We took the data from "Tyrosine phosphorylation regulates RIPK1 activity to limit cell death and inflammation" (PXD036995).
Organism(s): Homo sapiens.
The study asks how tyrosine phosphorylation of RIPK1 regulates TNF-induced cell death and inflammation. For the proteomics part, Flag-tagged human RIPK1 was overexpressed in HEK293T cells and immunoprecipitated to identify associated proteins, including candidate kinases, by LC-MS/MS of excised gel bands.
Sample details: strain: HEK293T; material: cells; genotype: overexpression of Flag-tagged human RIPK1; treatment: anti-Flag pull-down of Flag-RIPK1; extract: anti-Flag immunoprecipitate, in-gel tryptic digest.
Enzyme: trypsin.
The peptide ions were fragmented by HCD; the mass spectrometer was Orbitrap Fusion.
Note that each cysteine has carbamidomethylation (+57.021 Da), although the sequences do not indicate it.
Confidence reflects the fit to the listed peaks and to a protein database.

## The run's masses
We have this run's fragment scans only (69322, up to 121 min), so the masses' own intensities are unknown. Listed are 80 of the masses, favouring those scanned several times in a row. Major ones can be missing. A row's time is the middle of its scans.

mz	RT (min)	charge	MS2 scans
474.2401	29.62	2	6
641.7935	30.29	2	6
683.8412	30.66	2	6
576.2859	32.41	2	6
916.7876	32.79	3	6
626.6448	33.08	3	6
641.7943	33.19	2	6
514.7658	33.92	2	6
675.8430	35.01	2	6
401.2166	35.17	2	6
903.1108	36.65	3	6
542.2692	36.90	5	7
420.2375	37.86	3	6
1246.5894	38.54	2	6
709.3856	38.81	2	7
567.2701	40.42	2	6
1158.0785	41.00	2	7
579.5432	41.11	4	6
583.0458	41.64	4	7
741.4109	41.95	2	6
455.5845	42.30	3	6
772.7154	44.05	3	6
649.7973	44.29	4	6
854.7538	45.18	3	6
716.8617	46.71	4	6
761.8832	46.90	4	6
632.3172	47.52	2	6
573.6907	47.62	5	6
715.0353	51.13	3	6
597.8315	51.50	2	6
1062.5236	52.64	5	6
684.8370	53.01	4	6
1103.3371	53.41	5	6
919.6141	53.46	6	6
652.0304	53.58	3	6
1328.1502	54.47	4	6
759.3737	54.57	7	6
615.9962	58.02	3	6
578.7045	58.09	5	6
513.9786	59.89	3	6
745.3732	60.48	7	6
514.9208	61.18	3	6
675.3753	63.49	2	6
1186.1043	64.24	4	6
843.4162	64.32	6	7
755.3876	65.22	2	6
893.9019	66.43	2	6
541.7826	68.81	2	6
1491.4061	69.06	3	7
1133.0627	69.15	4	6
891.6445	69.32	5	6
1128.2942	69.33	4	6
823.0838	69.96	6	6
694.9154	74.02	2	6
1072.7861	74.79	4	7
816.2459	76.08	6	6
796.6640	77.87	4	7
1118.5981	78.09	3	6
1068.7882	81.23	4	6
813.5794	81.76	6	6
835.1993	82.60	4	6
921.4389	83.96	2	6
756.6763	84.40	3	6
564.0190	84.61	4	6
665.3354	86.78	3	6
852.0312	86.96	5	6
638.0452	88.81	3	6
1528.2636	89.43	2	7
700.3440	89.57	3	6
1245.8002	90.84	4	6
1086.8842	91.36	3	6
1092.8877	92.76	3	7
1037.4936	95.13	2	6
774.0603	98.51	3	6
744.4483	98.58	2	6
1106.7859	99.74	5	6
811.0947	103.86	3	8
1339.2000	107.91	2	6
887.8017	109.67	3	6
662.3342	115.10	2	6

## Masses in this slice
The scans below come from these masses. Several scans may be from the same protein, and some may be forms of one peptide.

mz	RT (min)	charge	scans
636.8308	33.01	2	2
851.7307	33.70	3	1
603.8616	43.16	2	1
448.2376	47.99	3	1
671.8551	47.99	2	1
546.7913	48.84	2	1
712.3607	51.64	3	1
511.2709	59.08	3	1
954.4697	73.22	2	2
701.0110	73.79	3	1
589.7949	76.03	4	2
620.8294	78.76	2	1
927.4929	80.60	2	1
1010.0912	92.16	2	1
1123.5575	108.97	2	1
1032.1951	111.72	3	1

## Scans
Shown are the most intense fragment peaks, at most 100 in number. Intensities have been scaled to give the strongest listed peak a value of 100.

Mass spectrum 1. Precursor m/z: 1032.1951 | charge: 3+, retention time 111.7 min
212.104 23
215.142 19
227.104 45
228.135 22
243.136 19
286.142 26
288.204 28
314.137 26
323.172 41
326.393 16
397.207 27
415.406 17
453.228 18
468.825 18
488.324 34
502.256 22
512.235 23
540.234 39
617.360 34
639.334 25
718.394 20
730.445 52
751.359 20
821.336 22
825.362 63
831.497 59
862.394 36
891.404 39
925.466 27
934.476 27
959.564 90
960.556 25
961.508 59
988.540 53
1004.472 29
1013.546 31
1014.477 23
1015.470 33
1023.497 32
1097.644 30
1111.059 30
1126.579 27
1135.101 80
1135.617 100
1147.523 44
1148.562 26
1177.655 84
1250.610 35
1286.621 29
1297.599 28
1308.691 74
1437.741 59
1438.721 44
Ranked matches: {"DGLPEPSEPPQPLEGLEMFAQTIETVLR picked at isotope +1": "90%"}
From: Autophagy-related protein 2 homolog A (ATG2A, Q2TAZ0)
Peak assignments: 959.564 = y8, 1177.655 = y10, 1135.101 = y20++, 1308.691 = y11, 825.362 = b8, 831.497 = y7, 1437.741 = y12, 730.445 = y6, 227.104 = internal PE, 1147.523 = b11, 323.172 = internal PPQ, 540.234 = internal PEPSE, 488.324 = y4, 617.360 = y5, 1013.546 = y9-NH3, 288.204 = y2, 1126.579 = y20-NH3++, 397.207 = internal GLPE, 314.137 = internal EPS, 286.142 = b3, 639.334 = internal PLEGLE, 512.235 = b5, 243.136 = internal LE

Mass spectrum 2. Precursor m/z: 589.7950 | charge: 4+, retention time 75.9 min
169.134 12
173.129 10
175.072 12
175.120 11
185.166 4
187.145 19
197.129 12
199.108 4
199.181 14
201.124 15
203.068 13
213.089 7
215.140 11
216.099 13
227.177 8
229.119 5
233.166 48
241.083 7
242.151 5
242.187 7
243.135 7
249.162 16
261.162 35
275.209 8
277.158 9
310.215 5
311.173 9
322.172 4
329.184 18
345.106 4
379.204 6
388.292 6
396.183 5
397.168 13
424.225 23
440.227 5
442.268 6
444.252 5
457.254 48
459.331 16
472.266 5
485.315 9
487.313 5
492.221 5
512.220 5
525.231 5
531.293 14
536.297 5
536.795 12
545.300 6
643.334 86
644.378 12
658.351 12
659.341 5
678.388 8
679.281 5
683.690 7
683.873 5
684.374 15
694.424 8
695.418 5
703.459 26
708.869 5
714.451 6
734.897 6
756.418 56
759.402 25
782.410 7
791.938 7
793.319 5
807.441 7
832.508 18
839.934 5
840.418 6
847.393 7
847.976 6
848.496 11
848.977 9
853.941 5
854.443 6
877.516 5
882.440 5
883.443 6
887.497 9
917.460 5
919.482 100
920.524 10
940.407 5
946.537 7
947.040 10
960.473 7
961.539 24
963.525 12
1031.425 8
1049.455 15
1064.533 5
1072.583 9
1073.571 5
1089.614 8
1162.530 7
Ranked matches: {"PEQHWDFTAEDLKDLGEIGR": "90%"}
From: Dual specificity mitogen-activated protein kinase kinase 4 (MAP2K4, P45985)
Peak assignments: 759.402 = y7, 531.293 = y5, 397.168 = b6++, 644.378 = y6, 658.351 = y12++, 175.120 = y1, 887.497 = y8, 782.410 = y14++, 839.934 = y15++, 444.252 = y8++, 940.407 = b7, 708.869 = y13++, 793.319 = b6, 512.220 = b8-H2O++, 492.221 = b4, 199.108 = a2

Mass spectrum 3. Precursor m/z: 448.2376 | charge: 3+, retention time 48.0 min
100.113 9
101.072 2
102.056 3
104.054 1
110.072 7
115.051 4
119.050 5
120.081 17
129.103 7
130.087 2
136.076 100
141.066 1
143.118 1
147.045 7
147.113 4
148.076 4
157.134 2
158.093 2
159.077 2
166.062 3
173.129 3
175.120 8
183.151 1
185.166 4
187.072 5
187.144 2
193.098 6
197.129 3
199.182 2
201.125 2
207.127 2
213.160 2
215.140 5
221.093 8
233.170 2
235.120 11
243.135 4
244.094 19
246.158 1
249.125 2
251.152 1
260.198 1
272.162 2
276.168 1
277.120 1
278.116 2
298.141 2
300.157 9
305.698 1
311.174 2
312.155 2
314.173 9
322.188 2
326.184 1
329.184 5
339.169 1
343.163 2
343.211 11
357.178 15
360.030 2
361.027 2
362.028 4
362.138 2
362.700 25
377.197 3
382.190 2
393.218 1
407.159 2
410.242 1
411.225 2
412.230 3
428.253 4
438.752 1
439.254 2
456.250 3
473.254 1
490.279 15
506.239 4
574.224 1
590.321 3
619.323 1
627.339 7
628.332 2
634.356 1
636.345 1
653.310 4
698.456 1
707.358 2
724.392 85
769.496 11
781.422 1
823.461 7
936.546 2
Ranked matches: {"YGGELVPHFPAR": "99%"}
From: Filamin-B (FLNB, O75369)
Peak assignments: 136.076 = imm. Y, 724.392 = y6, 362.700 = y6++, 244.094 = internal GGE, 120.081 = imm. F, 357.178 = internal GGEL, 490.279 = y4, 343.211 = y3, 235.120 = internal PH, 314.173 = y5++, 300.157 = internal GEL, 221.093 = b2, 175.120 = y1, 110.072 = imm. H, 823.461 = y7, 627.339 = y5, 193.098 = a2, 215.140 = internal EL-CO, 187.072 = internal GE, 243.135 = internal EL, 115.051 = internal GG, 185.166 = internal LV-CO, 590.321 = y11++, 197.129 = internal VP, 102.056 = imm. E, 412.230 = y7++, 936.546 = y8, 382.190 = internal PHF, 278.116 = b3, 439.254 = internal ELVP, 213.160 = internal LV, 407.159 = b4, 207.127 = internal PH-CO, 158.093 = y1-NH3, 159.077 = internal GE-CO, 246.158 = y2, 473.254 = y4-NH3, 326.184 = y3-NH3

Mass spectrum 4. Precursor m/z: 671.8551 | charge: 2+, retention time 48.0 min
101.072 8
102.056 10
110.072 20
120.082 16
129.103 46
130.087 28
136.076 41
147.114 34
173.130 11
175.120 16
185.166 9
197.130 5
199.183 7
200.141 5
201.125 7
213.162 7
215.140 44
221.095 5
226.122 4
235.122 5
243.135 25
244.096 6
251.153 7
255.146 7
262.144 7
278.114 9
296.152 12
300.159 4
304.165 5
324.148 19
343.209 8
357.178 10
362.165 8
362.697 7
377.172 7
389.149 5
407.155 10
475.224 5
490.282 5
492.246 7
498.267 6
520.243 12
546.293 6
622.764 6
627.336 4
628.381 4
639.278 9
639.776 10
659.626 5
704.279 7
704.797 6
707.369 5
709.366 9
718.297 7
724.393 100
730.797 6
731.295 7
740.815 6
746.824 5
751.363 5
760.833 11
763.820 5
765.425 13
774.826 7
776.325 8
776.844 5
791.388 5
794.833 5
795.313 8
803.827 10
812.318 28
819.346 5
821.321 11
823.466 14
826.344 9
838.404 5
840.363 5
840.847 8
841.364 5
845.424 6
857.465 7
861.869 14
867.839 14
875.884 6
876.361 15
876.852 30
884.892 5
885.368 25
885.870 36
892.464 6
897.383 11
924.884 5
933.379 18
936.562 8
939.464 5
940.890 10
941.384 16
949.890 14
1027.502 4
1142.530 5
The same neutral mass as scan 3, at another charge and at about the same time. Shared peaks include that scan's b4, y1, y3, y4, y5, y6, y6++ and y7.
Ranked matches: {"YGGELVPHFPAR": "99%"}
From: Filamin-B (FLNB, O75369)
Peak assignments: 724.393 = y6, 136.076 = imm. Y, 110.072 = imm. H, 120.082 = imm. F, 175.120 = y1, 823.466 = y7, 520.243 = b5, 102.056 = imm. E, 407.155 = b4, 357.178 = internal GGEL, 278.114 = b3, 343.209 = y3, 492.246 = a5, 362.697 = y6++, 244.096 = internal GGE, 389.149 = b4-H2O, 490.282 = y4, 707.369 = y6-NH3, 221.095 = b2, 627.336 = y5, 300.159 = internal GEL

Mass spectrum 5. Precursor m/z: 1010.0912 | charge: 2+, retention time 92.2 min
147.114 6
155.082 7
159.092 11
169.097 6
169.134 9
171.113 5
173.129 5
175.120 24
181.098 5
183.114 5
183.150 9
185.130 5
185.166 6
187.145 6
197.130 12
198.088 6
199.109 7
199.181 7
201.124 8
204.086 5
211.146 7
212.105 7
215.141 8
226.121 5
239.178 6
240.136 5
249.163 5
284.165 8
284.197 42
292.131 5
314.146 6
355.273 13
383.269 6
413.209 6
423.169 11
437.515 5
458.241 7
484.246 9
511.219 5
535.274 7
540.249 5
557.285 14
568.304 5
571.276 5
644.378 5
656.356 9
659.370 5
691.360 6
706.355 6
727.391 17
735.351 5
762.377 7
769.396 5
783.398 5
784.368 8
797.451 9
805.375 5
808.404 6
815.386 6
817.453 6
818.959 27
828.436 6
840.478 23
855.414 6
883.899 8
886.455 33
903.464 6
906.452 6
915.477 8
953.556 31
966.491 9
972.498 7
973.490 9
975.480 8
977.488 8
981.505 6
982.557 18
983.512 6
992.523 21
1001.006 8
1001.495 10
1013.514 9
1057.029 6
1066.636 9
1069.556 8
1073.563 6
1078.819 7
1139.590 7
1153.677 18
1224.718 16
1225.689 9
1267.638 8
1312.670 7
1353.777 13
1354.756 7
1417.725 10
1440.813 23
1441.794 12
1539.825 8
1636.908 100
Ranked matches: {"LGLVPVSEASIIIAVSSAHR": "99%"}
From: Molybdopterin synthase catalytic subunit (MOCS2, O96007)
Peak assignments: 1636.908 = y16, 284.197 = b3, 953.556 = y9, 818.959 = y16++, 175.120 = y1, 840.478 = y8, 1440.813 = y14, 1153.677 = y11, 727.391 = y7, 1224.718 = y12, 557.285 = y5, 355.273 = a4, 1353.777 = y13, 1066.636 = y10, 484.246 = internal PVSEA, 656.356 = y6, 1539.825 = y15, 383.269 = b4, 540.249 = y5-NH3, 171.113 = b2, 571.276 = internal PVSEAS

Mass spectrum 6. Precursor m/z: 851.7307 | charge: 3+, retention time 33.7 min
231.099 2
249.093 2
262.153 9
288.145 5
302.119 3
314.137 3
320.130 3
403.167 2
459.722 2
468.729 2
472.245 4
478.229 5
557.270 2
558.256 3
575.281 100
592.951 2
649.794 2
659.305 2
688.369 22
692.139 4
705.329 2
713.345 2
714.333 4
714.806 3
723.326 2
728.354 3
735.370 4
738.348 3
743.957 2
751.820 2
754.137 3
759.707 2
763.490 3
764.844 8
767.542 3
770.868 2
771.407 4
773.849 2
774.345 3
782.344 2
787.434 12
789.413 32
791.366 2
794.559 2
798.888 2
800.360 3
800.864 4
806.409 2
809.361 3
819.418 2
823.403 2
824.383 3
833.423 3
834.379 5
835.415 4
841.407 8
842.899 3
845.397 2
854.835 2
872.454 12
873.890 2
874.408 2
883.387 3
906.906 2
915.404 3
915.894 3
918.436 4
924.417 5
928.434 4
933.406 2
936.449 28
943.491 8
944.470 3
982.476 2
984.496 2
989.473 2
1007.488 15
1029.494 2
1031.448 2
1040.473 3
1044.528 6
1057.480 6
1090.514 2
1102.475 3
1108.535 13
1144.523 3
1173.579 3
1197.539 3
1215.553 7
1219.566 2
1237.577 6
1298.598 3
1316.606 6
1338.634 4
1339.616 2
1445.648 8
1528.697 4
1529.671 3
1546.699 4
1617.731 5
Ranked matches: {"IKDDGPSQSESATETAM[Oxidation]TLPSESR": "98%"}
From: Leucine-rich repeat-containing protein 40 (LRRC40, Q9H9A6)
Peak assignments: 575.281 = y5, 789.413 = y7, 936.449 = y8, 688.369 = y6, 1007.488 = y9, 1108.535 = y10, 872.454 = y8-CH4SO, 262.153 = y2, 943.491 = y9-CH4SO, 1445.648 = b14, 841.407 = b8, 764.844 = b15-H2O++, 1215.553 = b12, 1237.577 = y11, 1316.606 = b13, 1057.480 = b10, 1617.731 = b16, 288.145 = y5++, 924.417 = b18-H2O++, 478.229 = y4, 918.436 = y8-H2O, 1546.699 = b15, 472.245 = b4, 771.407 = y7-H2O, 1528.697 = b15-H2O, 800.864 = b16-NH3++, 928.434 = b9, 1338.634 = y12, 809.361 = b16++, 800.360 = b16-H2O++, 1144.523 = b11, 714.806 = b14-NH3++, 1298.598 = b13-H2O, 1040.473 = b10-NH3, 774.345 = b15++ isotope, 1173.579 = y11-CH4SO, 824.383 = b8-NH3, 1197.539 = b12-H2O, 320.130 = internal TAM[Oxidation], 1529.671 = b15-NH3, 302.119 = internal TAM[Oxidation]-H2O, 558.256 = y5-NH3, 314.137 = internal PSE, 649.794 = b13-H2O++, 1219.566 = y11-H2O, 1090.514 = y10-H2O, 713.345 = b7, 823.403 = b8-H2O, 459.722 = y8-H2O++, 723.326 = b14++, 231.099 = y4-NH3++, 989.473 = y9-H2O, 773.849 = b15++, 468.729 = y8++, 249.093 = internal M[Oxidation]T, 557.270 = y5-H2O, 873.890 = b17-H2O++, 1029.494 = a10, 705.329 = y13++, 933.406 = b18++

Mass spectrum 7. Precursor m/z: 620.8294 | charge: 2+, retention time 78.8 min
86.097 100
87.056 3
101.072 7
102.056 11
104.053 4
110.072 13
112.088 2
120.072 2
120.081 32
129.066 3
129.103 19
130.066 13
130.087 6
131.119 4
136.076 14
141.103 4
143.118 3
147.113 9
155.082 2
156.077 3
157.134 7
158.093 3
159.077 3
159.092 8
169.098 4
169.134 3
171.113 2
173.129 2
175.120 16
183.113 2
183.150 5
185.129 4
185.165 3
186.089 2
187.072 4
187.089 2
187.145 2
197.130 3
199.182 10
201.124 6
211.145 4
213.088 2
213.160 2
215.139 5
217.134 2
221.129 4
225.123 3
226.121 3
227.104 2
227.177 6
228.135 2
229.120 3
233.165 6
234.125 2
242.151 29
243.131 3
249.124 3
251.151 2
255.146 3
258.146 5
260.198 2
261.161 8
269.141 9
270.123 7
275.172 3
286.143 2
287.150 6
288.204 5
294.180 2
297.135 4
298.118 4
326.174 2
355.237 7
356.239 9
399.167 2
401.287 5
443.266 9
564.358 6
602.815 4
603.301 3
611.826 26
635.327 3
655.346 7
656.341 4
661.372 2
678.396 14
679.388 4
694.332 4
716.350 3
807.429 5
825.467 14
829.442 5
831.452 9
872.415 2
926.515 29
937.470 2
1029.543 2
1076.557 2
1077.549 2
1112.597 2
Ranked matches: {"QWTFNYILR": "99%"}
From: Rab-like protein 6 (RABL6, Q3YEC7)
Peak assignments: 86.097 = imm. L/I, 120.081 = imm. F, 926.515 = y7, 611.826 = parent-H2O++, 175.120 = y1, 825.467 = y6, 136.076 = imm. Y, 678.396 = y5, 199.182 = internal IL-CO, 159.092 = imm. W, 101.072 = a1, 287.150 = a2, 564.358 = y4, 227.177 = internal IL, 288.204 = y2, 401.287 = y3, 221.129 = internal TF-CO, 298.118 = b2-NH3, 297.135 = b2-H2O, 249.124 = internal TF, 87.056 = imm. N, 158.093 = y1-NH3, 399.167 = b3-NH3, 1112.597 = y8, 661.372 = y5-NH3, 112.088 = imm. R-NH3

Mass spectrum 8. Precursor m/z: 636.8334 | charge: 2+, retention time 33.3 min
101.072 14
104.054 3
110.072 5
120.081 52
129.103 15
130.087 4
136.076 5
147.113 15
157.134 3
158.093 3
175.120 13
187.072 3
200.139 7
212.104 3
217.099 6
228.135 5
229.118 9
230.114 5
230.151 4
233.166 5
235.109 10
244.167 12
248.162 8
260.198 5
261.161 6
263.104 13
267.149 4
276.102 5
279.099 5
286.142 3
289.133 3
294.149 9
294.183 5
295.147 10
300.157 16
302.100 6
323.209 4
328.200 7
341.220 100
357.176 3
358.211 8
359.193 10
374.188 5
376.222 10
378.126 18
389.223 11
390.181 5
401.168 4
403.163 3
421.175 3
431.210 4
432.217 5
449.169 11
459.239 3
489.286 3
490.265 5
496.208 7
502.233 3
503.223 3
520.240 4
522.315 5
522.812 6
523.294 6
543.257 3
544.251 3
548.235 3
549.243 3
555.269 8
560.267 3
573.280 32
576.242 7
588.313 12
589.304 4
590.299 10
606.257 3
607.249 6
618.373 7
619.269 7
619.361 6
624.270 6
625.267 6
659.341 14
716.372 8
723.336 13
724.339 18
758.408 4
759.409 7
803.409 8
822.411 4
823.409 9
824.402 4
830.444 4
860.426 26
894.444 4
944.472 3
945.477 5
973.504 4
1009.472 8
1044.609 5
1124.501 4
Ranked matches: {"IDALGSGAPTSQR": "90%"}
From: CUE domain-containing protein 1 (CUEDC1, Q9NWM3)
Peak assignments: 860.426 = y9, 300.157 = b3, 101.072 = imm. Q, 175.120 = y1, 588.313 = y5, 229.118 = b2, 803.409 = y8, 716.372 = y7, 973.504 = y10, 158.093 = y1-NH3
Probably mixed in: FDDAVVQSDM[Oxidation]K (2+, m/z 635.79): 147.113 = y1, 263.104 = b2, 294.149 = y2, 449.169 = b4, 496.208 = y4, 548.235 = b5, 624.270 = y5, 723.336 = y6, 822.411 = y7

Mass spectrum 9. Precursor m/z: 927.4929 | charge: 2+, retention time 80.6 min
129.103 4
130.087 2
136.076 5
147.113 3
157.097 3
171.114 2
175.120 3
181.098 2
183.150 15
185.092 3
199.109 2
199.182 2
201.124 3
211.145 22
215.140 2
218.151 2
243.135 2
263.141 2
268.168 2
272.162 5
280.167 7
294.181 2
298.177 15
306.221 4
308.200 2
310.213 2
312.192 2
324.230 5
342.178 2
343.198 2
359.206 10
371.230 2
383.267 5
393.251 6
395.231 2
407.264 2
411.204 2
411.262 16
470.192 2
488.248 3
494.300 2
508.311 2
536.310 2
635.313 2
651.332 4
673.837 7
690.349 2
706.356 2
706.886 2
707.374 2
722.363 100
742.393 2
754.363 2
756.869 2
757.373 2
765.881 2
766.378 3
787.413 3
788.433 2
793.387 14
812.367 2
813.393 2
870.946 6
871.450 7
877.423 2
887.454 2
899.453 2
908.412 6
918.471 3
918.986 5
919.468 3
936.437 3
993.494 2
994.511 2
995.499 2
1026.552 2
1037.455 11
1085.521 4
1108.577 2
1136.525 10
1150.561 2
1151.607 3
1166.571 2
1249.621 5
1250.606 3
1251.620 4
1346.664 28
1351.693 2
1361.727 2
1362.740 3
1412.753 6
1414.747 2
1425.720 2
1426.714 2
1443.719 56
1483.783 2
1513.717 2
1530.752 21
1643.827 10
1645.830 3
Ranked matches: {"LPLSPPLVEDSAFEPSR": "99%"}
From: Molybdopterin synthase catalytic subunit (MOCS2, O96007)
Peak assignments: 722.363 = y13++, 1443.719 = y13, 1346.664 = y12, 211.145 = b2, 1530.752 = y14, 411.262 = b4, 183.150 = a2, 298.177 = internal PLS, 793.387 = y7, 1037.455 = y9, 1643.827 = y15, 359.206 = y3, 1136.525 = y10, 673.837 = y12++, 280.167 = internal PLS-H2O, 871.450 = y16++ isotope, 908.412 = y8, 870.946 = y16++, 393.251 = b4-H2O, 324.230 = b3, 383.267 = a4, 918.986 = parent-NH3++, 1249.621 = y11, 306.221 = b3-H2O, 185.092 = internal SP, 175.120 = y1, 157.097 = internal SP-CO, 766.378 = y14++ isotope, 201.124 = internal LS, 488.248 = y4, 1426.714 = y13-H2O isotope, 407.264 = internal PPLV, 765.881 = y14++, 395.231 = internal PLSP, 536.310 = internal PPLVE, 308.200 = internal PPL, 635.313 = y5, 757.373 = y14-NH3++, 1425.720 = y13-H2O, 508.311 = b5, 706.356 = y6, 310.213 = internal PLV, 1513.717 = y14-NH3, 342.178 = y3-NH3, 756.869 = y14-H2O++

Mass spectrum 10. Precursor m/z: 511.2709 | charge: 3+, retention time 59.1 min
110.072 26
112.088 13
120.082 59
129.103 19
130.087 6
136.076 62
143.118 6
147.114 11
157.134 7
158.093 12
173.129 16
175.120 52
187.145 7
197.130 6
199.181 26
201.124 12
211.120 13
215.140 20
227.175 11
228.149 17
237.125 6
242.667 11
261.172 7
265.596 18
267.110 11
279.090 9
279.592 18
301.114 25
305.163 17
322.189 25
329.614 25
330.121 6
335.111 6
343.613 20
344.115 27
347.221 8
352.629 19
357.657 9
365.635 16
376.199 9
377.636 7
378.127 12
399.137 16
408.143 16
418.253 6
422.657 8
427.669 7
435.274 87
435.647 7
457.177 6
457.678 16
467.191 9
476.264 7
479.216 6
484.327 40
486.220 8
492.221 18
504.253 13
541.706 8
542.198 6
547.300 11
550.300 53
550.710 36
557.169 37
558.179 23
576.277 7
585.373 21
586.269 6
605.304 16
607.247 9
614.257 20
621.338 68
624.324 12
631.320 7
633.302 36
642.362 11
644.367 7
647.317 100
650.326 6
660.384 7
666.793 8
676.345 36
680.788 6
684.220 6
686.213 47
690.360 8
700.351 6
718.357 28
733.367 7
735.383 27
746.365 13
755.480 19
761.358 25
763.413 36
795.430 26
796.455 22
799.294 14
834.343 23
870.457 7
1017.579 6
Ranked matches: {"HEAEFYGITPLVR": "99%"}
From: BTB/POZ domain-containing protein KCTD3 (KCTD3, Q9Y597)
Peak assignments: 136.076 = imm. Y, 120.082 = imm. F, 175.120 = y1, 484.327 = y4, 110.072 = imm. H, 834.343 = b7, 585.373 = y5, 614.257 = b5, 755.480 = y7, 112.088 = imm. R-NH3, 158.093 = y1-NH3, 242.667 = y4++, 267.110 = b2, 467.191 = b4

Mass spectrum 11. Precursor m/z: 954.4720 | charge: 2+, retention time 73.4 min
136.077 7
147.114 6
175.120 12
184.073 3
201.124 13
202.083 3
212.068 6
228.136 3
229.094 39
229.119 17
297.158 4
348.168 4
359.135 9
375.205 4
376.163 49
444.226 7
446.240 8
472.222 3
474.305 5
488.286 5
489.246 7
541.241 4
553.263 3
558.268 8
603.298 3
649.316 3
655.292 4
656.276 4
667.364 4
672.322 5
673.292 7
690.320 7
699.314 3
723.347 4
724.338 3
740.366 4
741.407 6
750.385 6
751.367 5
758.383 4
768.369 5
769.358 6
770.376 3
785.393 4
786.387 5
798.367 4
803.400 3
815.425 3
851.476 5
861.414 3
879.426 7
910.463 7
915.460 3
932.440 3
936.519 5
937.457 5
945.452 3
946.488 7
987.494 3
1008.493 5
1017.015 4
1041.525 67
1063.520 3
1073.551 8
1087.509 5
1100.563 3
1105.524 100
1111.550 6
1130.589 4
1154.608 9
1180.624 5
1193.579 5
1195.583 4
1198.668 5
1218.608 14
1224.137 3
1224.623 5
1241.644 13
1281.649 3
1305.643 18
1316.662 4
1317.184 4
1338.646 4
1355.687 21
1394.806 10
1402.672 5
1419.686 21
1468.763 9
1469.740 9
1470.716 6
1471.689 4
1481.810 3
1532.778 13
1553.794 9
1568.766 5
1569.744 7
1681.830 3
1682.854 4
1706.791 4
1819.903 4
Ranked matches: {"NNFLNSLPEEM[Oxidation]ESLVR": "99%"}
From: Leucine-rich repeat-containing protein 40 (LRRC40, Q9H9A6)
Peak assignments: 1105.524 = y9, 1041.525 = y9-CH4SO, 376.163 = b3, 229.094 = b2, 1355.687 = y12-CH4SO, 1419.686 = y12, 1305.643 = y11, 1218.608 = y10, 1532.778 = y13, 201.124 = internal SL, 1241.644 = y11-CH4SO, 175.120 = y1, 1154.608 = y10-CH4SO, 1468.763 = y13-CH4SO, 359.135 = b3-NH3, 489.246 = b4, 879.426 = y7, 690.320 = b6, 673.292 = b6-NH3, 750.385 = y6, 212.068 = b2-NH3, 786.387 = b7-NH3, 1087.509 = y9-H2O, 474.305 = y4, 785.393 = b7-H2O, 348.168 = a3, 375.205 = internal NFL, 803.400 = b7, 472.222 = b4-NH3, 553.263 = y9++, 202.083 = internal NS, 228.136 = internal LN, 945.452 = parent-H2O++, 861.414 = y7-H2O, 815.425 = y7-CH4SO, 184.073 = internal NS-H2O

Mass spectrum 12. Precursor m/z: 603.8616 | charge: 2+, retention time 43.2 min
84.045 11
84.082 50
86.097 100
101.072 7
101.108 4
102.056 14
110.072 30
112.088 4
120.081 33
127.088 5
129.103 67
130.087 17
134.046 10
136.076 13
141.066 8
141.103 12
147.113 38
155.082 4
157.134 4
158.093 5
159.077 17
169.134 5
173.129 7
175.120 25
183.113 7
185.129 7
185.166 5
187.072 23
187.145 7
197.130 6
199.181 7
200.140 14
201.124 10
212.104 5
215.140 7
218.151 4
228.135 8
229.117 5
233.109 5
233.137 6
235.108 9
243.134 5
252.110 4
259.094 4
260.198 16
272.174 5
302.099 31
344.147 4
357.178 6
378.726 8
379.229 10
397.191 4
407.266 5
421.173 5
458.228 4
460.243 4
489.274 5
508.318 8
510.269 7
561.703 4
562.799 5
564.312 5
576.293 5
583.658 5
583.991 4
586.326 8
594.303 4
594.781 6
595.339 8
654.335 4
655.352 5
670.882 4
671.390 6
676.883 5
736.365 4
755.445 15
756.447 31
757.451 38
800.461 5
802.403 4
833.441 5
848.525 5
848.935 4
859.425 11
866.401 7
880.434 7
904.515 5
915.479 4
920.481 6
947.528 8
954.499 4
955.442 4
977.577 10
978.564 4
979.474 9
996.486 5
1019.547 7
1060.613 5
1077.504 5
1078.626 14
Ranked matches: {"KTEQVITFLK": "99%"}
From: Serine/threonine-protein phosphatase 6 regulatory subunit 2 (PPP6R2, O75170)
Peak assignments: 86.097 = imm. L/I, 129.103 = y1-H2O, 84.082 = imm. K-NH3, 147.113 = y1, 120.081 = imm. F, 130.087 = y1-NH3, 260.198 = y2, 102.056 = imm. E, 1078.626 = y9, 84.045 = imm. E-H2O, 977.577 = y8, 586.326 = b5, 947.528 = b8, 508.318 = y4, 101.072 = imm. Q, 357.178 = internal EQV, 800.461 = b7, 1060.613 = b9, 407.266 = y3, 848.525 = y7, 101.108 = a1, 458.228 = internal TEQV

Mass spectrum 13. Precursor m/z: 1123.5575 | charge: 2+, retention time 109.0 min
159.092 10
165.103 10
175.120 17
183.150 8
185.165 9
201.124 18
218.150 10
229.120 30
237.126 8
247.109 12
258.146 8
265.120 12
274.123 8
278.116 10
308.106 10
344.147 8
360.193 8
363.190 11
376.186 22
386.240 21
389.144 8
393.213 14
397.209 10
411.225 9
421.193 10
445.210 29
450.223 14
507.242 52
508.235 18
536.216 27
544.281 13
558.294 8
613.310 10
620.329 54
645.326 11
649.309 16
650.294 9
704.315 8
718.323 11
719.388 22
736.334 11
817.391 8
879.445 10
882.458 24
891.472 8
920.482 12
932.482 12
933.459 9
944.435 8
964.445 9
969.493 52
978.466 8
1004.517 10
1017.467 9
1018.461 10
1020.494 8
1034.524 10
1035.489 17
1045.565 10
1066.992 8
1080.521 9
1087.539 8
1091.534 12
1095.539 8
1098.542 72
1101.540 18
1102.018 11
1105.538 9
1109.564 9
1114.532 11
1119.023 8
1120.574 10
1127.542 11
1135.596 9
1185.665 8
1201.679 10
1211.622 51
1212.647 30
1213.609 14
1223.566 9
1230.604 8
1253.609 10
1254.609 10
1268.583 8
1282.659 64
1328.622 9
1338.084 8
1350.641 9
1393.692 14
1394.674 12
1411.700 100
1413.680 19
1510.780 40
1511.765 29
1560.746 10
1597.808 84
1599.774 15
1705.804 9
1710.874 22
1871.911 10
Ranked matches: {"DLFCLSVEAIESYVLGSSEK": "99%"}
From: Protein Mis18-alpha (MIS18A, Q9NYP9)
Peak assignments: 1411.700 = y13, 1597.808 = y15, 1098.542 = y10, 1282.659 = y12, 620.329 = y6, 507.242 = y5, 969.493 = y9, 1211.622 = y11, 1510.780 = y14, 229.120 = b2, 536.216 = b4, 882.458 = y8, 719.388 = y7, 376.186 = b3, 1710.874 = y16, 201.124 = a2, 1035.489 = b9, 649.309 = b5, 450.223 = y4, 1393.692 = y13-H2O, 1394.674 = y13-NH3, 736.334 = b6, 718.323 = b6-H2O, 1114.532 = parent-H2O++, 363.190 = y3, 421.193 = internal LFC, 308.106 = internal FC, 1080.521 = y10-H2O, 964.445 = b8, 1017.467 = b9-H2O, 817.391 = b7-H2O, 258.146 = y2-H2O, 274.123 = internal CL

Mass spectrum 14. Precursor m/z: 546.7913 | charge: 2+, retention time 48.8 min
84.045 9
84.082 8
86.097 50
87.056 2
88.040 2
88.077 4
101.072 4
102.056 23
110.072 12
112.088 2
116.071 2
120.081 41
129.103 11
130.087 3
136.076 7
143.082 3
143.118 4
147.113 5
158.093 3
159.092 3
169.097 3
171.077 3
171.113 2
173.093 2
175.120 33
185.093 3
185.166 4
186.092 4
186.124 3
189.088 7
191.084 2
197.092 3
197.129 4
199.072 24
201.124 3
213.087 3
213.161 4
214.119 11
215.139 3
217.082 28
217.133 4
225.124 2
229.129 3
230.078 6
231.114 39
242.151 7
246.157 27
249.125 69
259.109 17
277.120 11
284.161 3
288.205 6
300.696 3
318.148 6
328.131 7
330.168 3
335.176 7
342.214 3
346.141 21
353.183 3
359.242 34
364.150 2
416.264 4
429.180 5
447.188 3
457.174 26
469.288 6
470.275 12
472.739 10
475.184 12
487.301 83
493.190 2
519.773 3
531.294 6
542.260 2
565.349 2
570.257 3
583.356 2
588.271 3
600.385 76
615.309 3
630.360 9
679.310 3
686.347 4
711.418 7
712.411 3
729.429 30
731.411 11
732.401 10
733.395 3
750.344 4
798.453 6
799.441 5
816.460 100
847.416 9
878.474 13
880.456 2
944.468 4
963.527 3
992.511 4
Ranked matches: {"EFSEIQLAR": "99%"}
From: Monofunctional C1-tetrahydrofolate synthase, mitochondrial (MTHFD1L, Q6UB35)
Peak assignments: 816.460 = y7, 487.301 = y4, 600.385 = y5, 249.125 = a2, 86.097 = imm. L/I, 120.081 = imm. F, 359.242 = y3, 175.120 = y1, 729.429 = y6, 217.082 = internal SE, 246.157 = y2, 199.072 = internal SE-H2O, 102.056 = a1, 346.141 = b3-H2O, 259.109 = b2-H2O, 470.275 = y4-NH3, 475.184 = b4-H2O, 277.120 = b2, 84.045 = imm. E-H2O, 847.416 = b7, 189.088 = internal SE-CO, 711.418 = y6-H2O, 242.151 = internal IQ, 798.453 = y7-H2O, 469.288 = y4-H2O, 799.441 = y7-NH3, 101.072 = imm. Q, 963.527 = y8, 588.271 = b5-H2O, 330.168 = internal SEI, 229.129 = y2-NH3, 342.214 = y3-NH3, 300.696 = y5++, 158.093 = y1-NH3, 364.150 = b3, 493.190 = b4, 583.356 = y5-NH3, 112.088 = imm. R-NH3
Probably mixed in: VNFTVDQIR (2+, m/z 546.30): 214.119 = b2, 288.205 = y2, 416.264 = y3, 531.294 = y4, 630.360 = y5, 731.411 = y6, 878.474 = y7

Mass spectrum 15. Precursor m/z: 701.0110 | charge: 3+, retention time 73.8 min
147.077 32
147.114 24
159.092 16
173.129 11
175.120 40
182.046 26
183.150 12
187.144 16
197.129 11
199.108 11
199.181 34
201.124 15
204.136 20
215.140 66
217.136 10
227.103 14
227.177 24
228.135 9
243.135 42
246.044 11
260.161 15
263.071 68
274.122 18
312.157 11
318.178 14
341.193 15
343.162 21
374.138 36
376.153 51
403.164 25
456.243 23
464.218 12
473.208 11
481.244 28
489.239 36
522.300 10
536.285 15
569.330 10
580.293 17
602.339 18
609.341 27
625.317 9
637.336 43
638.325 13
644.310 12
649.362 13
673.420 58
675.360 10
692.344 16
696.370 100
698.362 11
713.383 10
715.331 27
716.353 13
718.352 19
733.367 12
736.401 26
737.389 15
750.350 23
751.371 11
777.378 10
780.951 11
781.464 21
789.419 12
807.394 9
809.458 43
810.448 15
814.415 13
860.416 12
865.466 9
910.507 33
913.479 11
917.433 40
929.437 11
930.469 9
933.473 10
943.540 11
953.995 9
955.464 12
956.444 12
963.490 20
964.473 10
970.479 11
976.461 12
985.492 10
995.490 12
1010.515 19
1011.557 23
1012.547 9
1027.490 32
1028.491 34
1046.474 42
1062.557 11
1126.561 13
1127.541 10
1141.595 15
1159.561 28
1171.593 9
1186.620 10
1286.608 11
Ranked matches: {"ICEIQAVDCTTISSFTVR picked at isotope +1": "99%"}
From: BTB/POZ domain-containing protein KCTD3 (KCTD3, Q9Y597)
Peak assignments: 696.370 = y6, 809.458 = y7, 175.120 = y1, 910.507 = y8, 609.341 = y5, 715.331 = b6, 403.164 = b3, 1011.557 = y9, 274.122 = b2, 814.415 = b7, 644.310 = b5, 929.437 = b8, 1286.608 = y11, 522.300 = y4, 1171.593 = y10

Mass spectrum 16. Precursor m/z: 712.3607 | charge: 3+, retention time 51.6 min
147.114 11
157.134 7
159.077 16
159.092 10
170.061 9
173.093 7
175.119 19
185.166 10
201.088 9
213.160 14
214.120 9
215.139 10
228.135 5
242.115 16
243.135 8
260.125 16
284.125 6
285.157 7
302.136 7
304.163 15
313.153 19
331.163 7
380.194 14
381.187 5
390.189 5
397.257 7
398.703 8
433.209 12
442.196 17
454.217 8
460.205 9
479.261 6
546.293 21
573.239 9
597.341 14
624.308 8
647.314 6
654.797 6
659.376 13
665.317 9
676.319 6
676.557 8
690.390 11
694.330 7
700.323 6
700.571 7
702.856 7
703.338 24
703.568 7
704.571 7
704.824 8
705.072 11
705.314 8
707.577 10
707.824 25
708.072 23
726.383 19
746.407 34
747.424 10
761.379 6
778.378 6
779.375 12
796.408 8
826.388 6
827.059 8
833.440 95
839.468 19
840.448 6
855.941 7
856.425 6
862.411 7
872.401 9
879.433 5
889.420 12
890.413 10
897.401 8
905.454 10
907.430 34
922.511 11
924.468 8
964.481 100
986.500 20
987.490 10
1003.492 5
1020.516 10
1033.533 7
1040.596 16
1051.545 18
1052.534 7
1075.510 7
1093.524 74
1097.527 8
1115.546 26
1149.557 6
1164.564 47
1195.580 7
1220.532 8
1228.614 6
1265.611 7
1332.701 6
Ranked matches: {"ELHVGENQIEM[Oxidation]LEAEHLK": "99%"}
From: Leucine-rich repeat-containing protein 40 (LRRC40, Q9H9A6)
Peak assignments: 907.430 = b8, 1115.546 = y9, 986.500 = y8, 839.468 = y7, 726.383 = y6, 1051.545 = y9-CH4SO, 597.341 = y5, 380.194 = b3, 779.375 = b7, 889.420 = b8-H2O, 147.114 = y1, 1020.516 = b9, 215.139 = a2, 890.413 = b8-NH3, 454.217 = b8++, 243.135 = b2, 1097.527 = y9-H2O, 397.257 = y3, 1149.557 = b10, 479.261 = b4, 647.314 = b6-H2O, 1228.614 = y10, 390.189 = b7++, 879.433 = a8, 381.187 = b7-H2O++
Probably mixed in: TGTAEMSSILEER (2+, m/z 712.34): 159.077 = b2, 175.119 = y1, 260.125 = b3, 304.163 = y2, 331.163 = b4, 433.209 = y3, 460.205 = b5, 546.293 = y4, 659.376 = y5, 746.407 = y6, 833.440 = y7, 964.481 = y8, 1093.524 = y9, 1164.564 = y10, 1265.611 = y11

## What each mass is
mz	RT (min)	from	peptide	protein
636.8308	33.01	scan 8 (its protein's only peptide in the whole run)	IDALGSGAPTSQR	CUEDC1 (rests on one peptide)
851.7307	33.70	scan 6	IKDDGPSQSESATETAM[Oxidation]TLPSESR	LRRC40
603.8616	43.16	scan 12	KTEQVITFLK	PPP6R2
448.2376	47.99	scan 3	YGGELVPHFPAR	FLNB
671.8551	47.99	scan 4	YGGELVPHFPAR	FLNB
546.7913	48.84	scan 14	EFSEIQLAR	MTHFD1L
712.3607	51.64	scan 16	ELHVGENQIEM[Oxidation]LEAEHLK	LRRC40
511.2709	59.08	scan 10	HEAEFYGITPLVR	KCTD3
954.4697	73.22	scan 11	NNFLNSLPEEM[Oxidation]ESLVR	LRRC40
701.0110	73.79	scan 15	ICEIQAVDCTTISSFTVR picked at isotope +1	KCTD3
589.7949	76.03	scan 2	PEQHWDFTAEDLKDLGEIGR	MAP2K4
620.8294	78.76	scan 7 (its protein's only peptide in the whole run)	QWTFNYILR	RABL6 (rests on one peptide)
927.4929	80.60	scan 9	LPLSPPLVEDSAFEPSR	MOCS2
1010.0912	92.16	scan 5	LGLVPVSEASIIIAVSSAHR	MOCS2
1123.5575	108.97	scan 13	DLFCLSVEAIESYVLGSSEK	MIS18A
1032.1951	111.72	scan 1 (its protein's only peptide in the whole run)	DGLPEPSEPPQPLEGLEMFAQTIETVLR picked at isotope +1	ATG2A (rests on one peptide)

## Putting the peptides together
- Scans 5 and 9: 2 peptides of Molybdopterin synthase catalytic subunit (MOCS2, O96007). These scans cover residues 17-33 and 125-144 of its 188 residues.
- Scans 6, 11 and 16: 3 peptides of Leucine-rich repeat-containing protein 40 (LRRC40, Q9H9A6). These scans cover residues 269-286, 369-392 and 481-496 of its 602 residues.
- Scans 10 and 15: 2 peptides of BTB/POZ domain-containing protein KCTD3 (KCTD3, Q9Y597). These scans cover residues 95-107 and 522-539 of its 815 residues.